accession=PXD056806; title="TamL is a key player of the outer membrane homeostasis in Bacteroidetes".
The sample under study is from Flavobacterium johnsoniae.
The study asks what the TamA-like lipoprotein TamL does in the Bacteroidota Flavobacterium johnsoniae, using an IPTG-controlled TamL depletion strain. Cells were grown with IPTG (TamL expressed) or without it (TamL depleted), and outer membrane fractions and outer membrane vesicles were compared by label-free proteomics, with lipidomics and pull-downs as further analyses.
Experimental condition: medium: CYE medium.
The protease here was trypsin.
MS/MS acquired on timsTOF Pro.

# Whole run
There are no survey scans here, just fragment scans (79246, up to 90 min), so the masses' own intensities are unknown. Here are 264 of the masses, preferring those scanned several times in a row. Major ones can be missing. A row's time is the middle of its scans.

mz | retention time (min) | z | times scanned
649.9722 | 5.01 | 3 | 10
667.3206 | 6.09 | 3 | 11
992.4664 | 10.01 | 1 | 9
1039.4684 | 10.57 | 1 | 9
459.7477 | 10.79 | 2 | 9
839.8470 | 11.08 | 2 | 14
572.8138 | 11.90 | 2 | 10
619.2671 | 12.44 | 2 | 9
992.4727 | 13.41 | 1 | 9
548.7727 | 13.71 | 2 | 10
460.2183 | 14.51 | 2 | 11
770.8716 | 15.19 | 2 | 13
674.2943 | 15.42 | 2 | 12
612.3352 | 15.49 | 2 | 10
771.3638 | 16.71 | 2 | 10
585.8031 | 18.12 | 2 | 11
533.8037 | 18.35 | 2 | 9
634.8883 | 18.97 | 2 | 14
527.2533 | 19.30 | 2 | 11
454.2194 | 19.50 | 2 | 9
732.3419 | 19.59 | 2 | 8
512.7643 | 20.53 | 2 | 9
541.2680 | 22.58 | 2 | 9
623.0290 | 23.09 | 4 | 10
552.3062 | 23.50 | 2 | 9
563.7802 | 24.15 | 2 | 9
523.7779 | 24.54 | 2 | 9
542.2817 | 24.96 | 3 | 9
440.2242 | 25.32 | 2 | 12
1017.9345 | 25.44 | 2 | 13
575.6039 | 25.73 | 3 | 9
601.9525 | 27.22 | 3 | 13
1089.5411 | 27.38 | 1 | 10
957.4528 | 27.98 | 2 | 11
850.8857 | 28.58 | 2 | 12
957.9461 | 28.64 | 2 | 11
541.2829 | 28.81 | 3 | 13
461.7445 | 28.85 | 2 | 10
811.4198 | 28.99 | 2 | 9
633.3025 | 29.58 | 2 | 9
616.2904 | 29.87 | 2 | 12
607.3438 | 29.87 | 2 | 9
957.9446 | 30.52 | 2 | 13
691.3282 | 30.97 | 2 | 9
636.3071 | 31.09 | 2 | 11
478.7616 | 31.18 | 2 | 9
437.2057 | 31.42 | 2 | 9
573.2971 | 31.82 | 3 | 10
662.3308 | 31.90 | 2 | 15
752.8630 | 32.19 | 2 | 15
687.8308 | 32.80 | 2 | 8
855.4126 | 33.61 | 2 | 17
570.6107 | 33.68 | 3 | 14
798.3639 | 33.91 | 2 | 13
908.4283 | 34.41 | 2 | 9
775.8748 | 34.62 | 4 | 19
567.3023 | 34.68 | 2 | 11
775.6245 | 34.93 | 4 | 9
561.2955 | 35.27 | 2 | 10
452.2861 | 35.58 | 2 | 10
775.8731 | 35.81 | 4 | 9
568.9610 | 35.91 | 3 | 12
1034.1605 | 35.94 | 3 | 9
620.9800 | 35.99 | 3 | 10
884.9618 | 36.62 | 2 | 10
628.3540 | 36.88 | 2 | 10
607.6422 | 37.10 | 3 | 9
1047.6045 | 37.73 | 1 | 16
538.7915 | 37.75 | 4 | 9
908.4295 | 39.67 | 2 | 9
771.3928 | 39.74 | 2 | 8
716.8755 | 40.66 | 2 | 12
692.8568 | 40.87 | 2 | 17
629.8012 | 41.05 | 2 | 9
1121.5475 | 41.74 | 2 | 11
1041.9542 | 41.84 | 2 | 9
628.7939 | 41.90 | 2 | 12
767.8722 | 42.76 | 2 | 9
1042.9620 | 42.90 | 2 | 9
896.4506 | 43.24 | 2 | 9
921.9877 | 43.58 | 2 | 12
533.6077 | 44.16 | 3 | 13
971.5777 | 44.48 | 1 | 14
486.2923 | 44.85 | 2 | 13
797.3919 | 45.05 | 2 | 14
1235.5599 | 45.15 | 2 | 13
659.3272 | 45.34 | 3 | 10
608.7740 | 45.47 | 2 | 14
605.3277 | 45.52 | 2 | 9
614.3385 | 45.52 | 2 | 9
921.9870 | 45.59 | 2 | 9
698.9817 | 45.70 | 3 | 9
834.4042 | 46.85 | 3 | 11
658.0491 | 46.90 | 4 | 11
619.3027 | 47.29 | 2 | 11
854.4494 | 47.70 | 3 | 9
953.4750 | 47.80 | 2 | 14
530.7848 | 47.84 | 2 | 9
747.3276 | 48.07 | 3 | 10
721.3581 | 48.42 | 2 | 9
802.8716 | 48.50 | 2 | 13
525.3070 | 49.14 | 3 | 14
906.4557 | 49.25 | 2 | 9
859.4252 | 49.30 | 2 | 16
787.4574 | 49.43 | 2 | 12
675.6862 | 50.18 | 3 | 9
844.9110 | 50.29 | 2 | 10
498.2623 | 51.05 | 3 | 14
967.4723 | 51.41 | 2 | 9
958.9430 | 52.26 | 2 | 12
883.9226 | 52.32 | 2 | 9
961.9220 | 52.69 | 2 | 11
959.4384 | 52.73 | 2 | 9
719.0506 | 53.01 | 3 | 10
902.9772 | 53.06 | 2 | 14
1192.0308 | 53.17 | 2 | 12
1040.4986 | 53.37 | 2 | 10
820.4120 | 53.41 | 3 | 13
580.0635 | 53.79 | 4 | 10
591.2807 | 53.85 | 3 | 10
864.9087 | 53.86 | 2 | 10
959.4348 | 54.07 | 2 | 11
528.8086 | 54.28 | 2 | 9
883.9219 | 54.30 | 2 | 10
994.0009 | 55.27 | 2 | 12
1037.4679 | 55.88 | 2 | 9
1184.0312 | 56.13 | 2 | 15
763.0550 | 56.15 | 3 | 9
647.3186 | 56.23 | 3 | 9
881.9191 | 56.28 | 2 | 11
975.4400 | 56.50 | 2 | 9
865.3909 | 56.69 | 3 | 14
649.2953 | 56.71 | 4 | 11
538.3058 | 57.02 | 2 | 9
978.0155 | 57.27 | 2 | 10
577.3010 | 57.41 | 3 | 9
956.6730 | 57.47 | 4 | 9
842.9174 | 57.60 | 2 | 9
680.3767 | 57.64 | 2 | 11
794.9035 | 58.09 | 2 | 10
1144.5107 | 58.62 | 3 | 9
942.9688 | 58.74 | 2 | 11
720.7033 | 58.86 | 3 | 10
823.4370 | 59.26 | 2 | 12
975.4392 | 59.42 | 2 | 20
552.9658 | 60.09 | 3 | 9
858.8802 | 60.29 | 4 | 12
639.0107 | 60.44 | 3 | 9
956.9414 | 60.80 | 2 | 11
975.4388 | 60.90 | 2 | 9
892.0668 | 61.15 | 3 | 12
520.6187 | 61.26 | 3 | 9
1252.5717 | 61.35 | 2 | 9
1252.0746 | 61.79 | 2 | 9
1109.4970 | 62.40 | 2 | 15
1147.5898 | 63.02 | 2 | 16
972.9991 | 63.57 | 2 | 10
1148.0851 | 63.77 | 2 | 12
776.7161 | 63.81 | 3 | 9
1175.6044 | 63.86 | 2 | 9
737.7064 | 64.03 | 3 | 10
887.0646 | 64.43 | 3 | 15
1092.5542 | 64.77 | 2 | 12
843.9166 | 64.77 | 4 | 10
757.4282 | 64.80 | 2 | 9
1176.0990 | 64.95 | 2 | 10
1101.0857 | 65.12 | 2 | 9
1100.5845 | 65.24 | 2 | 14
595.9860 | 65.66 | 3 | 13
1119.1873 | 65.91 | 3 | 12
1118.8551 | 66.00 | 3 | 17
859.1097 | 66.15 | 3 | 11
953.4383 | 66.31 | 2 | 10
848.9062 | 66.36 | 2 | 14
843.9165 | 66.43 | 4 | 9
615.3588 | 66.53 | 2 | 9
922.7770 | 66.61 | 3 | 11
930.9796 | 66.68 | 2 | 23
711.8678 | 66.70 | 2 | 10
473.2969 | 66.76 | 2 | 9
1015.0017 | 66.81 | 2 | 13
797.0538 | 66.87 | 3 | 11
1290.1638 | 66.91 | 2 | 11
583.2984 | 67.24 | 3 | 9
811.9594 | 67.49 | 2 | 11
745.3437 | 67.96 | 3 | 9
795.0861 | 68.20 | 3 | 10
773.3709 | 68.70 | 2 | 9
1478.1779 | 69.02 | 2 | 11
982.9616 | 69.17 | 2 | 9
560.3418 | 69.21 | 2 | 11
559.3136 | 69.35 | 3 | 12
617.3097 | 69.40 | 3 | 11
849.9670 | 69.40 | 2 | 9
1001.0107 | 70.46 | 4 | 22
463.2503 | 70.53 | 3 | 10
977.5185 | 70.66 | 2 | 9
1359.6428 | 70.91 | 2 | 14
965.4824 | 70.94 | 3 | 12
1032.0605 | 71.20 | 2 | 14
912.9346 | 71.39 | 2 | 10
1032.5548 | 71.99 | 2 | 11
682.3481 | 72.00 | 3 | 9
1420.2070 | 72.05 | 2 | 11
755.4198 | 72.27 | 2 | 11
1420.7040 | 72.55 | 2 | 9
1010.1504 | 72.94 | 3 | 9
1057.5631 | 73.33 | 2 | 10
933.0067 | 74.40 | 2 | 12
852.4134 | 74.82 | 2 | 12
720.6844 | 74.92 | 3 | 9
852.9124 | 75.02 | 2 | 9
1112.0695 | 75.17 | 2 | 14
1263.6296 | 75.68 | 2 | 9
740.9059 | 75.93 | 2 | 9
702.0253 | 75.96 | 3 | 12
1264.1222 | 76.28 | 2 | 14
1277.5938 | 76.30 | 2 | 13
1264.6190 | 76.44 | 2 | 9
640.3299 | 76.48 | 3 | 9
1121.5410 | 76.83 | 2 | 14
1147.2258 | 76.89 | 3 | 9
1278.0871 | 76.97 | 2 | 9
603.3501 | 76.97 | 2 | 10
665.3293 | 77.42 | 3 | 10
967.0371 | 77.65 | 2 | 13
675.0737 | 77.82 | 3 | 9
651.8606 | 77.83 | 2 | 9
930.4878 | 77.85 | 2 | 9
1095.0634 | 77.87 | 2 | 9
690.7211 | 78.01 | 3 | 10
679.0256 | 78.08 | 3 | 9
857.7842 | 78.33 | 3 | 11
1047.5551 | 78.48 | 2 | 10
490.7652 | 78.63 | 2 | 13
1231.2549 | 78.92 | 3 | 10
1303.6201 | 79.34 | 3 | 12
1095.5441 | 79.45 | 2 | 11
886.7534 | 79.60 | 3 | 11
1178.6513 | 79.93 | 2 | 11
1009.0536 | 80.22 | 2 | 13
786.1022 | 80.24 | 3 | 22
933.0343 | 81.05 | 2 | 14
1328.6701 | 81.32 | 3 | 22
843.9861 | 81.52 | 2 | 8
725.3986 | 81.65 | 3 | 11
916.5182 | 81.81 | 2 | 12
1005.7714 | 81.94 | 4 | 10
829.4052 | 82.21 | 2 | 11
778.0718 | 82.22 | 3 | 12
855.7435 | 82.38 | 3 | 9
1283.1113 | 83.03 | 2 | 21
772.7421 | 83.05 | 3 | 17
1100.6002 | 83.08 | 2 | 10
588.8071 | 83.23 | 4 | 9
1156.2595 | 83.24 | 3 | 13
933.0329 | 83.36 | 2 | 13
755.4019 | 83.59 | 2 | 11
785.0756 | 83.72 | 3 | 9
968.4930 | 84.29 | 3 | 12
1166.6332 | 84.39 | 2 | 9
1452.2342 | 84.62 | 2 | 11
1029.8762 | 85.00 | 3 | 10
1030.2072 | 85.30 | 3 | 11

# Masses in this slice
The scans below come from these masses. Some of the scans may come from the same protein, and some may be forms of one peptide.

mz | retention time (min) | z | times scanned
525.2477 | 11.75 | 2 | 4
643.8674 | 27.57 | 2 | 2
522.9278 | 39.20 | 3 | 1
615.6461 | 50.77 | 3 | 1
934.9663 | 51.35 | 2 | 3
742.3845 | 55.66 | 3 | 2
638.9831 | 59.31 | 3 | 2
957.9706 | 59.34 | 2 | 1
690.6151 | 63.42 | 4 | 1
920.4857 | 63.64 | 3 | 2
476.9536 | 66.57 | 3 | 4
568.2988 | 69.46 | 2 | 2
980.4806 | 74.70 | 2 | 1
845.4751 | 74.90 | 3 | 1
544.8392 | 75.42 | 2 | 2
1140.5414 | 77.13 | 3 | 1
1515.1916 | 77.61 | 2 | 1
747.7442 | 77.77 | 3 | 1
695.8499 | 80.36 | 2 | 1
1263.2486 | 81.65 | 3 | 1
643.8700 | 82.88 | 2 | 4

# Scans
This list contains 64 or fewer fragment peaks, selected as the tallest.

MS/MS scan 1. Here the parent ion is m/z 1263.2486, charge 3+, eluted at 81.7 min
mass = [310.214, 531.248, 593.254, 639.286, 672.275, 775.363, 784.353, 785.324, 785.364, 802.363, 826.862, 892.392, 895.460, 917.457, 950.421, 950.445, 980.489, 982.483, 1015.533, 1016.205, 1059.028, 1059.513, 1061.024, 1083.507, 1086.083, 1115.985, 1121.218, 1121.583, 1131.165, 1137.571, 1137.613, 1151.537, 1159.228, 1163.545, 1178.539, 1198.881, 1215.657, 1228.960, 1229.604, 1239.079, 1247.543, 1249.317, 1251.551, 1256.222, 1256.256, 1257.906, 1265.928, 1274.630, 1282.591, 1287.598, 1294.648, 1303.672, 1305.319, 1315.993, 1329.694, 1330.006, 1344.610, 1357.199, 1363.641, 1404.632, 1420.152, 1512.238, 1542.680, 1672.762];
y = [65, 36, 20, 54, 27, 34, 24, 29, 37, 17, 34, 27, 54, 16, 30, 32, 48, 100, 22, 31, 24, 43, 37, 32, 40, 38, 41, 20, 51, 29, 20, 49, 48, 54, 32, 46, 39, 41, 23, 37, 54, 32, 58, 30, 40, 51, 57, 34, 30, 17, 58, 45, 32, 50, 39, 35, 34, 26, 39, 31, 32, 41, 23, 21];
Peptide candidates: {"VENTSGDVFTFNETEPGVYVC(cam)TN(deam)FVPVIDMDYK": "25%", "VENTSGDVFTFN(deam)ETEPGVYVC(cam)TNFVPVIDMDYK": "15%", "VENTSGDVFTFNETEPGVYVC(cam)TNFVPVIDMDYK as its M+1 isotope": "10%"}
From: Hypothetical lipoprotein (Fjoh_0151, A5FNN3), if the peptide is right
Interpreted peaks, assuming the first: [(784.35, "y6"), (980.49, "y8"), (982.48, "y16++"), (1059.51, "y18++"), (1239.08, "y21++"), (1420.15, "y24++"), (1672.76, "y29++"), (531.25, "b5"), (802.36, "b8"), (1287.60, "y22-NH3++"), (785.32, "b8-NH3")]

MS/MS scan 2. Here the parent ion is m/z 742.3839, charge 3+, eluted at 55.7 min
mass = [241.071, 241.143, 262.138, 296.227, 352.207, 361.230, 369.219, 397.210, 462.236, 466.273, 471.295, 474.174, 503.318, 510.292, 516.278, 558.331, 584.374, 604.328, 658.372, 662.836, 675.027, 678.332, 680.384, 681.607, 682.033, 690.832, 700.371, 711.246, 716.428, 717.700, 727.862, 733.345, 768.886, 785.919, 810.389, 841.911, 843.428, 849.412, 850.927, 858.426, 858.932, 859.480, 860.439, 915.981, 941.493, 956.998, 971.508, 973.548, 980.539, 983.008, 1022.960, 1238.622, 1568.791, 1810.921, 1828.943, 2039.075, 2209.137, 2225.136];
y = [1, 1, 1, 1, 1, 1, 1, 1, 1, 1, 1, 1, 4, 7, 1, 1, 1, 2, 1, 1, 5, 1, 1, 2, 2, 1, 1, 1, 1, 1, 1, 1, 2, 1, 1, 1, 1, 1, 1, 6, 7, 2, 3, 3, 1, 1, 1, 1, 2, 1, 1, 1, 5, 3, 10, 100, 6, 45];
Peptide candidates: {"GEPIIFSKDEEYTNVKLDK": "99%"}
From: acetyl-CoA C-acetyltransferase (Fjoh_4612, A5FB08)
Interpreted peaks: [(262.14, "y2"), (503.32, "y4"), (716.43, "y6"), (980.54, "y8"), (1238.62, "y10"), (1568.79, "y13"), (858.43, "y14++"), (1828.94, "y15"), (971.51, "y16++"), (2039.08, "y17"), (397.21, "b4"), (510.29, "b5"), (584.37, "y5-H2O"), (849.41, "y14-H2O++"), (1810.92, "y15-H2O"), (2225.14, "precursor"), (471.30, "internal PIIF"), (558.33, "internal PIIFS"), (858.93, "y14++ 13C")]

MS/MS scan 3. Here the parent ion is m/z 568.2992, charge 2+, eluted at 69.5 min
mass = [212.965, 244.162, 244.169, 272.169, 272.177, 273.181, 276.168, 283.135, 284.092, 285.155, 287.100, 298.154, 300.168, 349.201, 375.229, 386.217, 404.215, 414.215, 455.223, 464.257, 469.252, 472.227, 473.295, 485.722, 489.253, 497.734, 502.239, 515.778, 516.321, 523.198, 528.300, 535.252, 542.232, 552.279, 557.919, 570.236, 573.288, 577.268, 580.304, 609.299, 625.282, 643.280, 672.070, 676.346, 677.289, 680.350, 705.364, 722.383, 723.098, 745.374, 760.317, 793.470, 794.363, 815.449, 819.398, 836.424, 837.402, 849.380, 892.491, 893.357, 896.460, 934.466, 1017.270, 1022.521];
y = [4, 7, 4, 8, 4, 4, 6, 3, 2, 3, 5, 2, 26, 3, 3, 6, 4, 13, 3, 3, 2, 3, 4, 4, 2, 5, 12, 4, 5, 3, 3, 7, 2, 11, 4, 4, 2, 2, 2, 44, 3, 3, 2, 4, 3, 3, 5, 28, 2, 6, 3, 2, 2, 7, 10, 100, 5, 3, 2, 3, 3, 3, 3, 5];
Peptide candidates: {"LWNLGFETR": "99%"}
From: Glycosyltransferase, catalytic subunit of cellulose synthase and poly-beta-1,6-N-acetylglucosamine synthase (SAMN05444388_104113, A0A1M5MCW5)
Interpreted peaks: [(276.17, "y2"), (552.28, "y4"), (609.30, "y5"), (722.38, "y6"), (836.42, "y7"), (1022.52, "y8"), (300.17, "b2"), (414.22, "b3"), (535.25, "y4-NH3"), (705.36, "y6-NH3"), (819.40, "y7-NH3"), (272.18, "a2"), (386.22, "a3"), (285.16, "internal NLG")]

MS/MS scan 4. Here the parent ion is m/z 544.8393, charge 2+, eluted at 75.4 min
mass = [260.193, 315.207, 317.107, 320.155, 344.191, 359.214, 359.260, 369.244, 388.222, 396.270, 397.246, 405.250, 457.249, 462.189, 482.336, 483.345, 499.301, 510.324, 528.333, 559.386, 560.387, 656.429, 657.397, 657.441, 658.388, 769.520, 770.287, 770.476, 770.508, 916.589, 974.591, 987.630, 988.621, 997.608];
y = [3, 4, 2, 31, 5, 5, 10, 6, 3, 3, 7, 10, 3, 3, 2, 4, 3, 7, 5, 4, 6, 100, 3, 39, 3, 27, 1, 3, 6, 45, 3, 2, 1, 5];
Peptide candidates: {"TAFLPSLVLK": "99%"}
From: TonB-dependent receptor (Fjoh_0545, A5FMJ2)
Interpreted peaks: [(260.19, "y2"), (359.26, "y3"), (559.39, "y5"), (656.43, "y6"), (769.52, "y7"), (916.59, "y8"), (987.63, "y9"), (320.16, "b3"), (397.25, "internal PSLV"), (510.32, "internal PSLVL")]

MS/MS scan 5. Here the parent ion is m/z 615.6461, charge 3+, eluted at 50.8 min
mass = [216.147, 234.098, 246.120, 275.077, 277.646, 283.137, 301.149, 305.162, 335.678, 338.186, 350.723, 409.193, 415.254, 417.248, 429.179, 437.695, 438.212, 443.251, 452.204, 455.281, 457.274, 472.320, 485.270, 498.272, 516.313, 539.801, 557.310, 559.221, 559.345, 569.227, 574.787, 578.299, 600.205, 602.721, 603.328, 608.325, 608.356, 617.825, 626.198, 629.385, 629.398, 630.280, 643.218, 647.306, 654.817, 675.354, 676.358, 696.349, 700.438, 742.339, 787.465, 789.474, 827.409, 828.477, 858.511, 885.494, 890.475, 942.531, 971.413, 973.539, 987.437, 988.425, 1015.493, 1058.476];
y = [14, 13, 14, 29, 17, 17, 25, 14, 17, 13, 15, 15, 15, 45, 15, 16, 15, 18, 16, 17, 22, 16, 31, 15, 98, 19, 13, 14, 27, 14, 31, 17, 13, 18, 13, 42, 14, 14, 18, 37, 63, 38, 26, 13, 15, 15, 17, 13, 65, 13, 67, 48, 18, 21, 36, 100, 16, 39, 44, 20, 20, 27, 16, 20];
Peptide candidates: {"TGAAAIC(cam)NGGGGASAIVIER": "90%"}
From: acetyl-CoA C-acetyltransferase (Fjoh_4612, A5FB08)
Interpreted peaks: [(417.25, "y3"), (516.31, "y4"), (629.40, "y5"), (700.44, "y6"), (350.72, "y6++"), (787.47, "y7"), (858.51, "y8"), (301.15, "b4"), (485.27, "b6"), (987.44, "b12"), (1058.48, "b13"), (283.14, "b4-H2O")]

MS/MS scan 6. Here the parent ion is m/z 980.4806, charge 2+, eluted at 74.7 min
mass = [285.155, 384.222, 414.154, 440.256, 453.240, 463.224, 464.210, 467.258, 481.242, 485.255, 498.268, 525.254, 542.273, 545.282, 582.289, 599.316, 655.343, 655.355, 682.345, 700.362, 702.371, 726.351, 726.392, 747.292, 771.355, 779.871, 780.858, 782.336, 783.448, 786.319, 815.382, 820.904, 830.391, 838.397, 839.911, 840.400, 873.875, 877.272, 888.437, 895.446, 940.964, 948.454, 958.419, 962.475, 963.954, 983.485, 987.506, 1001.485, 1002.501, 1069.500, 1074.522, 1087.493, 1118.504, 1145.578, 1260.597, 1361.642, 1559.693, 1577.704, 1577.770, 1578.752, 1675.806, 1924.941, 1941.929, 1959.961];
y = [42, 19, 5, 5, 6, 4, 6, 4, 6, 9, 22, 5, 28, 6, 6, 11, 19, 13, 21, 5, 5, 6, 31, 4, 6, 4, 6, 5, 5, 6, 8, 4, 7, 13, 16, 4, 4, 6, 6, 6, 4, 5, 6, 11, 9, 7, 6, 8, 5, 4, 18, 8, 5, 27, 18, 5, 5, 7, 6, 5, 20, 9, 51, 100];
Peptide candidates: {"GNIVNTTDASNFALGYFR": "99%"}
From: Hypothetical lipoprotein (Fjoh_0151, A5FNN3)
Interpreted peaks: [(485.26, "y3"), (542.27, "y4"), (655.36, "y5"), (726.39, "y6"), (987.51, "y8"), (1074.52, "y9"), (1145.58, "y10"), (1260.60, "y11"), (1361.64, "y12"), (1675.81, "y15"), (838.40, "y15++"), (285.16, "b3"), (384.22, "b4"), (498.27, "b5"), (599.32, "b6"), (700.36, "b7"), (815.38, "b8"), (1087.49, "b11"), (525.25, "y4-NH3"), (1559.69, "y14-NH3"), (779.87, "y14-H2O++"), (481.24, "b5-NH3"), (582.29, "b6-NH3"), (682.35, "b7-H2O"), (1069.50, "b11-H2O"), (1959.96, "precursor")]

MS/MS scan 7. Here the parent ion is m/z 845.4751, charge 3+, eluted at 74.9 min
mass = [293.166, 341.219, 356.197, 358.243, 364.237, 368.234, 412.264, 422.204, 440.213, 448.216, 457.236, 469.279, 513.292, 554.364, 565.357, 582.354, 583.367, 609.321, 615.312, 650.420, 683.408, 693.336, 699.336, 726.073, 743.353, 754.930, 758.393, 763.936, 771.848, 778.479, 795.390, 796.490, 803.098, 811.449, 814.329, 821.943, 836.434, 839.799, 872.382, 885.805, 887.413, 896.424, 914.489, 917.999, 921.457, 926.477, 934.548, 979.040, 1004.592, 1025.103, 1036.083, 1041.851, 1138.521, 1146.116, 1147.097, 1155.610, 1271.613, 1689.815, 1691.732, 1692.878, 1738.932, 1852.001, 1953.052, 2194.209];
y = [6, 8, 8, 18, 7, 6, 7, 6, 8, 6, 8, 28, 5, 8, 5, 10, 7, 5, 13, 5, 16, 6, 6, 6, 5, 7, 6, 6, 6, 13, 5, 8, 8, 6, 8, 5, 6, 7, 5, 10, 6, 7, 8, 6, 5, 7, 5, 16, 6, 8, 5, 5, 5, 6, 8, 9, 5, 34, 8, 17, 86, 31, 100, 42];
Peptide candidates: {"IINQITLPDSGEIILDGEKLQPK": "90%"}
From: ABC-2 type transport system ATP-binding protein (SAMN05444388_102630, A0A1M5JP56)
Interpreted peaks: [(914.49, "y8"), (763.94, "y14++"), (1738.93, "y16"), (1852.00, "y17"), (1953.05, "y18"), (2194.21, "y20"), (341.22, "b3"), (469.28, "b4"), (582.35, "b5"), (683.41, "b6"), (796.49, "b7"), (1146.12, "b21++"), (754.93, "y14-H2O++"), (918.00, "y17-NH3++"), (778.48, "b7-H2O"), (554.36, "a5"), (839.80, "precursor-NH3+++"), (457.24, "internal NQIT")]

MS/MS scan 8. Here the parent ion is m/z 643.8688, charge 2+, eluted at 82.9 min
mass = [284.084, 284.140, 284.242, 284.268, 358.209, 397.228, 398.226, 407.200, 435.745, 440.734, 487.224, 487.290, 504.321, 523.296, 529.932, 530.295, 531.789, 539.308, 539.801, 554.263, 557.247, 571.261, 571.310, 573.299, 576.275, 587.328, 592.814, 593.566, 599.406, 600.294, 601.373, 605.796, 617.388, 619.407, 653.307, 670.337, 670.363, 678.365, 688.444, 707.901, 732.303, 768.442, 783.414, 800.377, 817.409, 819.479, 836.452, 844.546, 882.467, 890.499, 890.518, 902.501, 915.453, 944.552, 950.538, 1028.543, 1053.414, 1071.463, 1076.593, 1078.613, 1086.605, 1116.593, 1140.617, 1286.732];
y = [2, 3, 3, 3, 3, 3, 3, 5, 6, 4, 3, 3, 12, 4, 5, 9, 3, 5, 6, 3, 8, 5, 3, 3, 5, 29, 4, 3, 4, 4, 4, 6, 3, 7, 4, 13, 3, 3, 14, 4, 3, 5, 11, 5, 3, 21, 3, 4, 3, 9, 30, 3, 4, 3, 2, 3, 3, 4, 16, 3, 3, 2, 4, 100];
Peptide candidates: {"LPWAMAIPFLK": "99%"}
From: 3-methyladenine DNA glycosylase AlkC (SAMN05444388_10487, A0A1M5M8S9)
Interpreted peaks: [(504.32, "y4"), (688.44, "y6"), (819.48, "y7"), (890.52, "y8"), (1076.59, "y9"), (587.33, "y10++"), (397.23, "b3"), (670.34, "b6"), (783.41, "b7"), (1140.62, "b10"), (487.29, "y4-NH3"), (530.30, "y9-NH3++"), (1286.73, "precursor")]

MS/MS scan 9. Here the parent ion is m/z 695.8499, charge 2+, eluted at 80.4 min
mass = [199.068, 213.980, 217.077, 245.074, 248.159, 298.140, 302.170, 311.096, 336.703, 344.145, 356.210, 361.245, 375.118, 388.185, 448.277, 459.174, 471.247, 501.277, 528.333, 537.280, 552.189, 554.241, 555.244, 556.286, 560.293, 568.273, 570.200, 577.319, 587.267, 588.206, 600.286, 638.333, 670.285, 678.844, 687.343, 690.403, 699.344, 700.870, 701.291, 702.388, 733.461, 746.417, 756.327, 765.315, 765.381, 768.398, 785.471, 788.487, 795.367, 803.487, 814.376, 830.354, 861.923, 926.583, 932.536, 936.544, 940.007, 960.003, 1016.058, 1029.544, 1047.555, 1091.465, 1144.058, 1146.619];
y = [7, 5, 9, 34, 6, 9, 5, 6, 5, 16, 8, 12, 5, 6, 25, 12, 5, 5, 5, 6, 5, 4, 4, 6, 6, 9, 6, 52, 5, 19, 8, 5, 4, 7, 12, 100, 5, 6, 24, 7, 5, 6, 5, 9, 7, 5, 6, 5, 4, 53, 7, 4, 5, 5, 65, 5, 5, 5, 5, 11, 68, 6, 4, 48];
Peptide candidates: {"DEVDELLESLTK": "99%"}
From: Glycosyltransferase, catalytic subunit of cellulose synthase and poly-beta-1,6-N-acetylglucosamine synthase (SAMN05444388_104113, A0A1M5MCW5)
Interpreted peaks: [(248.16, "y2"), (361.25, "y3"), (448.28, "y4"), (577.32, "y5"), (690.40, "y6"), (803.49, "y7"), (932.54, "y8"), (1047.56, "y9"), (1146.62, "y10"), (638.33, "y11++"), (245.07, "b2"), (344.15, "b3"), (459.17, "b4"), (588.21, "b5"), (701.29, "b6"), (814.38, "b7"), (560.29, "y5-NH3"), (336.70, "y6-H2O++"), (785.47, "y7-H2O"), (1029.54, "y9-H2O"), (570.20, "b5-H2O"), (687.34, "precursor-NH3++"), (302.17, "internal SLT"), (471.25, "internal DELL")]

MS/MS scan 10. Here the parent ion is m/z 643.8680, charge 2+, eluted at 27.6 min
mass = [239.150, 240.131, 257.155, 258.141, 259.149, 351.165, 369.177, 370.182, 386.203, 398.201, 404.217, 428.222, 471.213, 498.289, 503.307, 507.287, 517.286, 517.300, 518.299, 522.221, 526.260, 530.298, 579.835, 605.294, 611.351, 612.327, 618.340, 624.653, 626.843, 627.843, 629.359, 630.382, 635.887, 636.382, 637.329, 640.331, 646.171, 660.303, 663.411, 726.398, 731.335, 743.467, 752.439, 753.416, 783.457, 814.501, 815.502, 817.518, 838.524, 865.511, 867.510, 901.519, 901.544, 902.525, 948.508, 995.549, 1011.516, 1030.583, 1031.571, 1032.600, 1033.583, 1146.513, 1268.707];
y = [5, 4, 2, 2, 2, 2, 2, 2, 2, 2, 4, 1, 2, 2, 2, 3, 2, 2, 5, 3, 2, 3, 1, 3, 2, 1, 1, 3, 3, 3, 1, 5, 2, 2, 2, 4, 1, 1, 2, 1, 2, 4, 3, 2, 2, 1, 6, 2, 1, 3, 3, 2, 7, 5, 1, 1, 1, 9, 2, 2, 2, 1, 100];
Peptide candidates: {"QKESALLLEQK": "99%"}
From: TonB-dependent receptor (Fjoh_0545, A5FMJ2)
Interpreted peaks: [(404.22, "y3"), (517.30, "y4"), (630.38, "y5"), (743.47, "y6"), (814.50, "y7"), (901.54, "y8"), (1030.58, "y9"), (579.84, "y10++"), (386.20, "b3"), (258.14, "y2-NH3"), (507.29, "y9-NH3++"), (239.15, "b2-H2O"), (240.13, "b2-NH3"), (369.18, "b3-NH3"), (526.26, "b5-H2O"), (640.33, "b6-NH3"), (752.44, "b7-H2O"), (753.42, "b7-NH3"), (865.51, "b8-H2O"), (995.55, "b9-NH3")]

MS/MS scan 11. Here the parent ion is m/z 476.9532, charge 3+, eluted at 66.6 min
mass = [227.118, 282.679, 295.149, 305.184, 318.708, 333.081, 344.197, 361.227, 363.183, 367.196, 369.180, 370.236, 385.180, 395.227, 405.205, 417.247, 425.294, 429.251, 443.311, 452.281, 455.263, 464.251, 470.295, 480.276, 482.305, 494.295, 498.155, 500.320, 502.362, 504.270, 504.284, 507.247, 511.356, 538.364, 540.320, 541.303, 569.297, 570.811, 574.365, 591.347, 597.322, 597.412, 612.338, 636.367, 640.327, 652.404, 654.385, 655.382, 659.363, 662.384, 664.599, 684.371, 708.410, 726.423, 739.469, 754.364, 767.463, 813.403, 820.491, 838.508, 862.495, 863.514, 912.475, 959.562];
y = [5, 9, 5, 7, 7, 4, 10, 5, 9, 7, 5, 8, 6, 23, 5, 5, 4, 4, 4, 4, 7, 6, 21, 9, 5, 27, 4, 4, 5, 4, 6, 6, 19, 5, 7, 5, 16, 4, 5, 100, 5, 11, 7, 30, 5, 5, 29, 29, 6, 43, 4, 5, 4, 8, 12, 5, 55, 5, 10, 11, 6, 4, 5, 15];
Peptide candidates: {"LDKIPSLAPVFTK": "99%"}
From: acetyl-CoA C-acetyltransferase (Fjoh_4612, A5FB08)
Interpreted peaks: [(395.23, "y3"), (494.30, "y4"), (591.35, "y5"), (662.38, "y6"), (862.50, "y8"), (480.28, "y9++"), (470.30, "b4"), (654.39, "b6"), (767.46, "b7"), (838.51, "b8"), (452.28, "b4-H2O"), (636.37, "b6-H2O"), (820.49, "b8-H2O"), (739.47, "a7"), (344.20, "internal PVF")]

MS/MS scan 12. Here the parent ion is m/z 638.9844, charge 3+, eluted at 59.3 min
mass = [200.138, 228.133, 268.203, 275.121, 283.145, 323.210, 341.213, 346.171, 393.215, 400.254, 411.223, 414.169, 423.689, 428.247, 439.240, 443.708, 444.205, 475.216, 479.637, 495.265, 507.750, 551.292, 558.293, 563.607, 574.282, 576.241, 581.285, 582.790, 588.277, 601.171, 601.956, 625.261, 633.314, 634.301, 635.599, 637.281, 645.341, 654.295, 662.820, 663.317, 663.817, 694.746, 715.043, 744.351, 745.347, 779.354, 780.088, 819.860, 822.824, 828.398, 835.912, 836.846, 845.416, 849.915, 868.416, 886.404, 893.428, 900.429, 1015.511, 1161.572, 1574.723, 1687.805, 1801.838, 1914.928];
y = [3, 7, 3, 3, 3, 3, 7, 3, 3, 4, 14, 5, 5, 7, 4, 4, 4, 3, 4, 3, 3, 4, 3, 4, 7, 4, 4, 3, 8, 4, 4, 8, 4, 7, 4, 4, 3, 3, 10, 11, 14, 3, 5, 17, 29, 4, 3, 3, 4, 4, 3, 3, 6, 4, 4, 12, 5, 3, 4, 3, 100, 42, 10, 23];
Peptide candidates: {"LNISYYFKPNSGPGDSR": "99%"}
From: Glycosyltransferase, catalytic subunit of cellulose synthase and poly-beta-1,6-N-acetylglucosamine synthase (SAMN05444388_104113, A0A1M5MCW5)
Interpreted peaks: [(588.28, "y6"), (886.40, "y9"), (443.71, "y9++"), (507.75, "y10++"), (1161.57, "y11"), (581.29, "y11++"), (662.82, "y12++"), (744.35, "y13++"), (1574.72, "y14"), (1687.81, "y15"), (1801.84, "y16"), (228.13, "b2"), (341.21, "b3"), (428.25, "b4"), (654.30, "y12-NH3++"), (779.35, "y14-NH3++"), (323.21, "b3-H2O"), (411.22, "b4-NH3"), (574.28, "b5-NH3"), (200.14, "a2"), (400.25, "a4"), (633.31, "precursor-NH3+++"), (1914.93, "precursor"), (414.17, "internal SYY"), (444.21, "y9++ 13C"), (663.32, "y12++ 13C"), (663.82, "y12++ 13C2")]

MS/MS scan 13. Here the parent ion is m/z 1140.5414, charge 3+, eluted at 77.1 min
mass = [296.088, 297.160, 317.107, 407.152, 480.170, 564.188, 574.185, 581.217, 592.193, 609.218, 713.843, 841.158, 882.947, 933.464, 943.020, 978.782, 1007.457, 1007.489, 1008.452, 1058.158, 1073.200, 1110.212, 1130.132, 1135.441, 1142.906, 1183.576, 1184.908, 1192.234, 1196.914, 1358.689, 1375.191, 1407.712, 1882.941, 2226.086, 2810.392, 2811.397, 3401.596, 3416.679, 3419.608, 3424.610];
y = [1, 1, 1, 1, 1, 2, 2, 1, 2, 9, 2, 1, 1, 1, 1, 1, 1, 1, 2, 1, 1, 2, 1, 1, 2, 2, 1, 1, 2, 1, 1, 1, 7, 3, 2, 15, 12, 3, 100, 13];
Peptide candidates: {"SDYNEPFEIVLVEDGSSIPC(cam)KDVVMTYQGK": "60%"}
From: Glycosyltransferase, catalytic subunit of cellulose synthase and poly-beta-1,6-N-acetylglucosamine synthase (SAMN05444388_104113, A0A1M5MCW5), if the peptide is right
Interpreted peaks: [(1007.46, "y18++"), (2226.09, "y20"), (2811.40, "y25"), (480.17, "b4"), (609.22, "b5"), (592.19, "b5-NH3"), (581.22, "a5"), (3419.61, "precursor")]

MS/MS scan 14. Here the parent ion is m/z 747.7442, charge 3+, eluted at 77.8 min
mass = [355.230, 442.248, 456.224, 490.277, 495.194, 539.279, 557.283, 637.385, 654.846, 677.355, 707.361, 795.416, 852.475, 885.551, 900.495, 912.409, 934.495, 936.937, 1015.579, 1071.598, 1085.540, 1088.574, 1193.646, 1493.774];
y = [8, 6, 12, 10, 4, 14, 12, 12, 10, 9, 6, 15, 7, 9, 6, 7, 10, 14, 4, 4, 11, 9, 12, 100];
Peptide candidates: {"EIAIIAHDGKKADMVQFLNK": "60%", "FLLPASDQLNADAPITLNSLK": "15%"}
More than one sequence is compatible with the scan.
From: Methylglyoxal synthase (mgsA, A0A1J7C1G7), if the peptide is right
Interpreted peaks, assuming the first: [(1193.65, "y10"), (1493.77, "b14"), (934.50, "b17++")]

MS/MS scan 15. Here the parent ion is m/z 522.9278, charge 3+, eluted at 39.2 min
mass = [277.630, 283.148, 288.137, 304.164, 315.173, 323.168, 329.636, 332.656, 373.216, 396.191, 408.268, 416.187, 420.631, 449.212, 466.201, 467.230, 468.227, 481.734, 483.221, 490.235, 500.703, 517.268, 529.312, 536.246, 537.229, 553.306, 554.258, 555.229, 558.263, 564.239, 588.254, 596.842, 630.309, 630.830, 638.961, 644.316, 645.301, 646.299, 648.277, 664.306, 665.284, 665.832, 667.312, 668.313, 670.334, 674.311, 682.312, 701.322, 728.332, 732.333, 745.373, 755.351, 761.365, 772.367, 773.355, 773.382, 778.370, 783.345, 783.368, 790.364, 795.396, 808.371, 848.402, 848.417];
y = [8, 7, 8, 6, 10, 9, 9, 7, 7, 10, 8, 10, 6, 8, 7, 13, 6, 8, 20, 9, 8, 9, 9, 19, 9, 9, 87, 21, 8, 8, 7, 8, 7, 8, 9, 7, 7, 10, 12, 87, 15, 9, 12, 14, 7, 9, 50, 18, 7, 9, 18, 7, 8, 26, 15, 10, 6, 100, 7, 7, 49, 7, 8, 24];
Peptide candidates: unknown

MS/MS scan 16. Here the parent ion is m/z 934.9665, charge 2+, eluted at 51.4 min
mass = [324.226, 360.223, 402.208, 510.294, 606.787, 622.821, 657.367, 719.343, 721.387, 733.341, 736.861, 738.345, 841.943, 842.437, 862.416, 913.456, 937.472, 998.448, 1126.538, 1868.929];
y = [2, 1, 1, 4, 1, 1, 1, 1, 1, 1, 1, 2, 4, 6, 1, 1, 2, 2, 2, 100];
Peptide candidates: {"GEPIIFSKDEEYTNVK": "90%"}
From: acetyl-CoA C-acetyltransferase (Fjoh_4612, A5FB08)
Interpreted peaks: [(360.22, "y3"), (606.79, "y10++"), (736.86, "y12++"), (841.94, "y14++"), (510.29, "b5"), (657.37, "b6"), (1868.93, "precursor")]

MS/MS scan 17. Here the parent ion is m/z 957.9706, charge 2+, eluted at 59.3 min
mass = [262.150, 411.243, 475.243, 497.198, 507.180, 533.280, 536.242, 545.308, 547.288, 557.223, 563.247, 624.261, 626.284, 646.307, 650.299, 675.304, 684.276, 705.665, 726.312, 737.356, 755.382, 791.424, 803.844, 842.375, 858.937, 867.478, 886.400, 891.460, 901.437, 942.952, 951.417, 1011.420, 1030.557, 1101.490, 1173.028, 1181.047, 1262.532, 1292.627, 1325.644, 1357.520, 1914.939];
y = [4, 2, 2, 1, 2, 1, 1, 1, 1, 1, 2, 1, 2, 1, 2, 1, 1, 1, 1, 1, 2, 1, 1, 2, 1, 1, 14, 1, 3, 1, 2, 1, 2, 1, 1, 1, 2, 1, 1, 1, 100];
Peptide candidates: {"LNISYYFKPNSGPGDSR": "90%"}
From: Glycosyltransferase, catalytic subunit of cellulose synthase and poly-beta-1,6-N-acetylglucosamine synthase (SAMN05444388_104113, A0A1M5MCW5)
Interpreted peaks: [(262.15, "y2"), (675.30, "y7"), (886.40, "y9"), (901.44, "b7"), (737.36, "b6-NH3"), (1914.94, "precursor")]

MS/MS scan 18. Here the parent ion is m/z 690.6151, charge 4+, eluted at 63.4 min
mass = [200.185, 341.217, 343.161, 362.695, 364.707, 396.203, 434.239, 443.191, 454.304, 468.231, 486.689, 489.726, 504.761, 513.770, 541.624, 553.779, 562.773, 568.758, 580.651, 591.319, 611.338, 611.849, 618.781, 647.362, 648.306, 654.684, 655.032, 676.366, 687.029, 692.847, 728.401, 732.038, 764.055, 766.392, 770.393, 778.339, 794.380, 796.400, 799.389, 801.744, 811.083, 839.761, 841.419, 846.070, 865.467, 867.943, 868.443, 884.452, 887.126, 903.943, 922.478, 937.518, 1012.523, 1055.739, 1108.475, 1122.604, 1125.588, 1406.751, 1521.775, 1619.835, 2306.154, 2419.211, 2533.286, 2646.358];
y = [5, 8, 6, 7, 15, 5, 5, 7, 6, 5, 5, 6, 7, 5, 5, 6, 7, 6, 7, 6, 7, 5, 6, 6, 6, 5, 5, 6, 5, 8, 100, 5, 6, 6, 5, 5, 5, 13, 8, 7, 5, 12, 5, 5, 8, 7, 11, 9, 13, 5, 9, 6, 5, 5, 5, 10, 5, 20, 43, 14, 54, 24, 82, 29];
Peptide candidates: {"ILNLDNDKVNVN(deam)GGAVSLGHPLGASGAR": "80%"}
From: acetyl-CoA C-acetyltransferase (Fjoh_4612, A5FB08), if the peptide is right
Interpreted peaks: [(728.40, "y8"), (364.71, "y8++"), (865.47, "y9"), (922.48, "y10"), (1122.60, "y12"), (611.34, "y13++"), (1406.75, "y16"), (1521.78, "y17"), (867.94, "y19++"), (654.68, "y21+++"), (2306.15, "y24"), (2419.21, "y25"), (2533.29, "y26"), (2646.36, "y27"), (341.22, "b3"), (454.30, "b4"), (1619.84, "b16-H2O"), (343.16, "internal NLD"), (868.44, "y19++ 13C")]

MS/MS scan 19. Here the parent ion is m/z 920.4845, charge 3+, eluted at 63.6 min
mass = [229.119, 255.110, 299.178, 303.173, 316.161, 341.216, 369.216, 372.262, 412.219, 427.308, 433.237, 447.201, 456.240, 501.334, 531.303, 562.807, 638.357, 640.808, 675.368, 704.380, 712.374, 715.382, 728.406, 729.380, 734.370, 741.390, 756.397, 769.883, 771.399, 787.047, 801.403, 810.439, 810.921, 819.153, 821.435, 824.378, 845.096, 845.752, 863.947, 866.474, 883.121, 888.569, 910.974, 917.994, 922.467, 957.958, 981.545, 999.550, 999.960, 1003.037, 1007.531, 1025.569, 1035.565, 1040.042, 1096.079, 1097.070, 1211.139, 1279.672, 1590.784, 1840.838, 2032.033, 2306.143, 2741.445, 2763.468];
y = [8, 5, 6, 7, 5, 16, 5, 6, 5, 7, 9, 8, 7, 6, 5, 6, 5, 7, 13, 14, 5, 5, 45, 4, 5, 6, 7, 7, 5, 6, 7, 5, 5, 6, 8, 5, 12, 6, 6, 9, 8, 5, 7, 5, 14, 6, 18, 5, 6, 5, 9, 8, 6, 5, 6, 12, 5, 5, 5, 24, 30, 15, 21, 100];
Peptide candidates: {"ILNLDNDKVNVN(deam)GGAVSLGHPLGASGAR": "75%", "ILNLDNDKVN(deam)VNGGAVSLGHPLGASGAR": "10%"}
The fragments leave the site open.
From: acetyl-CoA C-acetyltransferase (Fjoh_4612, A5FB08)
Interpreted peaks, assuming the first: [(303.17, "y3"), (728.41, "y8"), (433.24, "y9++"), (922.47, "y10"), (1035.57, "y11"), (675.37, "y15++"), (810.92, "y18++"), (981.55, "y21++"), (1096.08, "y23++"), (2306.14, "y24"), (845.10, "y26+++"), (341.22, "b3"), (1025.57, "b9"), (734.37, "b14++"), (769.88, "b15++"), (2032.03, "b20"), (810.44, "b16-H2O++"), (910.97, "b18-NH3++"), (1007.53, "b20-H2O++"), (456.24, "internal LNLD")]

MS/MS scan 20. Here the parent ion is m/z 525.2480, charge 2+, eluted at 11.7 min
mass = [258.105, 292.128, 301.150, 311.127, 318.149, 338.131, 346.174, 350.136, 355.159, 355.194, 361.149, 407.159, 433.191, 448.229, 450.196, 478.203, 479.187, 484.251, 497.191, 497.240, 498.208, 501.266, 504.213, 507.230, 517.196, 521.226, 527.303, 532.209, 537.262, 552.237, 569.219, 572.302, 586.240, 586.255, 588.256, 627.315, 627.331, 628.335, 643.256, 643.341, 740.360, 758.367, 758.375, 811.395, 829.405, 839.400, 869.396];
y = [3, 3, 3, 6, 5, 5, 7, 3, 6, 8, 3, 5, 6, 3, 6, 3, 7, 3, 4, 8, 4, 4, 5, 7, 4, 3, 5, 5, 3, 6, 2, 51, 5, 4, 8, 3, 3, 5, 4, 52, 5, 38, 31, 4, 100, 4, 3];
Peptide candidates: {"GYADAAQEPK": "99%"}
From: acetyl-CoA C-acetyltransferase (Fjoh_4612, A5FB08)
Interpreted peaks: [(501.27, "y4"), (572.30, "y5"), (643.34, "y6"), (758.37, "y7"), (829.41, "y8"), (292.13, "b3"), (407.16, "b4"), (355.19, "y3-H2O"), (740.36, "y7-H2O"), (811.40, "y8-H2O"), (350.14, "internal YAD"), (355.16, "internal QEP")]

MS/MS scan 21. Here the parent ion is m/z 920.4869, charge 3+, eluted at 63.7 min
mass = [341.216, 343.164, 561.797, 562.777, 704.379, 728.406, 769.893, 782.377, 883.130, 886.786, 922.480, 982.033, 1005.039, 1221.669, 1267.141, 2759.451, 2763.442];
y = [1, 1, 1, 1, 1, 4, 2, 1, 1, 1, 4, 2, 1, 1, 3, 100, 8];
Peptide candidates: {"ILNLDNDKVNVN(deam)GGAVSLGHPLGASGAR": "40%", "ILNLDN(deam)DKVNVNGGAVSLGHPLGASGAR": "10%", "ILNLDNDKVN(deam)VNGGAVSLGHPLGASGAR": "5%"}
The fragments leave the site open.
From: acetyl-CoA C-acetyltransferase (Fjoh_4612, A5FB08), if the peptide is right
Interpreted peaks, assuming the first: [(728.41, "y8"), (922.48, "y10"), (561.80, "y12++"), (1221.67, "y13"), (1267.14, "y26++"), (341.22, "b3"), (769.89, "b15++"), (2759.45, "precursor")]

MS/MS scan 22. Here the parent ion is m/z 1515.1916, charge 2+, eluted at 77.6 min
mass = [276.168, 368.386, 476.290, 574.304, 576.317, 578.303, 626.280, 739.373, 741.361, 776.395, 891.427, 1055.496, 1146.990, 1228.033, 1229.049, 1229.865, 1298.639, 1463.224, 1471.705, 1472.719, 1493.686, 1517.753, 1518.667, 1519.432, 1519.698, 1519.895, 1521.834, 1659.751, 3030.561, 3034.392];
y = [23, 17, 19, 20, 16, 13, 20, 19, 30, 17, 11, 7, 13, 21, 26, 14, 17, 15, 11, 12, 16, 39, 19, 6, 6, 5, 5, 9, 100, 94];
Peptide candidates: {"SDFLIYPEYEITNDEFYNGNEISTR": "90%"}
From: Hypothetical lipoprotein (Fjoh_0151, A5FNN3)
Interpreted peaks: [(276.17, "y2"), (476.29, "y4"), (776.40, "y7"), (1659.75, "y14"), (576.32, "b5"), (739.37, "b6"), (1471.71, "b12"), (1472.72, "b12 13C")]

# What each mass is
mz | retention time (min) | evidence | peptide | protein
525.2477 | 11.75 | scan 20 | GYADAAQEPK | acetyl-CoA C-acetyltransferase (A5FB08)
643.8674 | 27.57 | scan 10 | QKESALLLEQK | TonB-dependent receptor (A5FMJ2)
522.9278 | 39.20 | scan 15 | not assigned | -
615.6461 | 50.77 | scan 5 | TGAAAIC(cam)NGGGGASAIVIER | acetyl-CoA C-acetyltransferase (A5FB08)
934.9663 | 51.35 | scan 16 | GEPIIFSKDEEYTNVK | acetyl-CoA C-acetyltransferase (A5FB08)
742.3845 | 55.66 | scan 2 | GEPIIFSKDEEYTNVKLDK | acetyl-CoA C-acetyltransferase (A5FB08)
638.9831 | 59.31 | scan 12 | LNISYYFKPNSGPGDSR | Glycosyltransferase, catalytic subunit of cellulose synthase and poly-beta-1,6-N-acetylglucosamine synthase (A0A1M5MCW5)
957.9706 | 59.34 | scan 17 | LNISYYFKPNSGPGDSR | Glycosyltransferase, catalytic subunit of cellulose synthase and poly-beta-1,6-N-acetylglucosamine synthase (A0A1M5MCW5)
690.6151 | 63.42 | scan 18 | ILNLDNDKVNVN(deam)GGAVSLGHPLGASGAR (uncertain) | acetyl-CoA C-acetyltransferase (A5FB08), if the peptide is right
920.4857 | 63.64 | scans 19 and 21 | ILNLDNDKVNVN(deam)GGAVSLGHPLGASGAR (site uncertain) | acetyl-CoA C-acetyltransferase (A5FB08)
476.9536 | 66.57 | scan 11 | LDKIPSLAPVFTK | acetyl-CoA C-acetyltransferase (A5FB08)
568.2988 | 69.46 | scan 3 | LWNLGFETR | Glycosyltransferase, catalytic subunit of cellulose synthase and poly-beta-1,6-N-acetylglucosamine synthase (A0A1M5MCW5)
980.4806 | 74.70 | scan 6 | GNIVNTTDASNFALGYFR | Hypothetical lipoprotein (A5FNN3)
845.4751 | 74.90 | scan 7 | IINQITLPDSGEIILDGEKLQPK | ABC-2 type transport system ATP-binding protein (A0A1M5JP56)
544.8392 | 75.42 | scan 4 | TAFLPSLVLK | TonB-dependent receptor (A5FMJ2)
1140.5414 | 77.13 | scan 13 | SDYNEPFEIVLVEDGSSIPC(cam)KDVVMTYQGK (uncertain) | Glycosyltransferase, catalytic subunit of cellulose synthase and poly-beta-1,6-N-acetylglucosamine synthase (A0A1M5MCW5), if the peptide is right
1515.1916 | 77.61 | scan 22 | SDFLIYPEYEITNDEFYNGNEISTR | Hypothetical lipoprotein (A5FNN3)
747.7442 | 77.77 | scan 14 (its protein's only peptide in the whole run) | EIAIIAHDGKKADMVQFLNK (uncertain) | mgsA, if the peptide is right (rests on one peptide)
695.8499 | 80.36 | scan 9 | DEVDELLESLTK | Glycosyltransferase, catalytic subunit of cellulose synthase and poly-beta-1,6-N-acetylglucosamine synthase (A0A1M5MCW5)
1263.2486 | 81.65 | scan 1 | VENTSGDVFTFNETEPGVYVC(cam)TN(deam)FVPVIDMDYK (only a guess) | Hypothetical lipoprotein (A5FNN3), if the peptide is right
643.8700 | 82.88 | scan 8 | LPWAMAIPFLK | 3-methyladenine DNA glycosylase AlkC (A0A1M5M8S9)

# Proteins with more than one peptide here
- Scans 2, 5, 11, 16, 19 and 20: 6 peptides of acetyl-CoA C-acetyltransferase (Fjoh_4612, A5FB08). These scans cover residues 209-237, 277-286, 329-356 and 372-391 of its 392 residues. Scans 18 and 21 may belong here too.
- Scans 3, 9, 12 and 17: 3 peptides of Glycosyltransferase, catalytic subunit of cellulose synthase and poly-beta-1,6-N-acetylglucosamine synthase (SAMN05444388_104113, A0A1M5MCW5). These scans cover residues 14-25, 56-72 and 188-196 of its 332 residues. Scan 13 may belong here too.
- Scans 4 and 10: 2 peptides of TonB-dependent receptor (Fjoh_0545, A5FMJ2). These scans cover residues 121-131 and 638-647 of its 922 residues.
- Scans 6 and 22: 2 peptides of Hypothetical lipoprotein (Fjoh_0151, A5FNN3). These scans cover residues 178-202 and 251-268 of its 280 residues. Scan 1 may belong here too.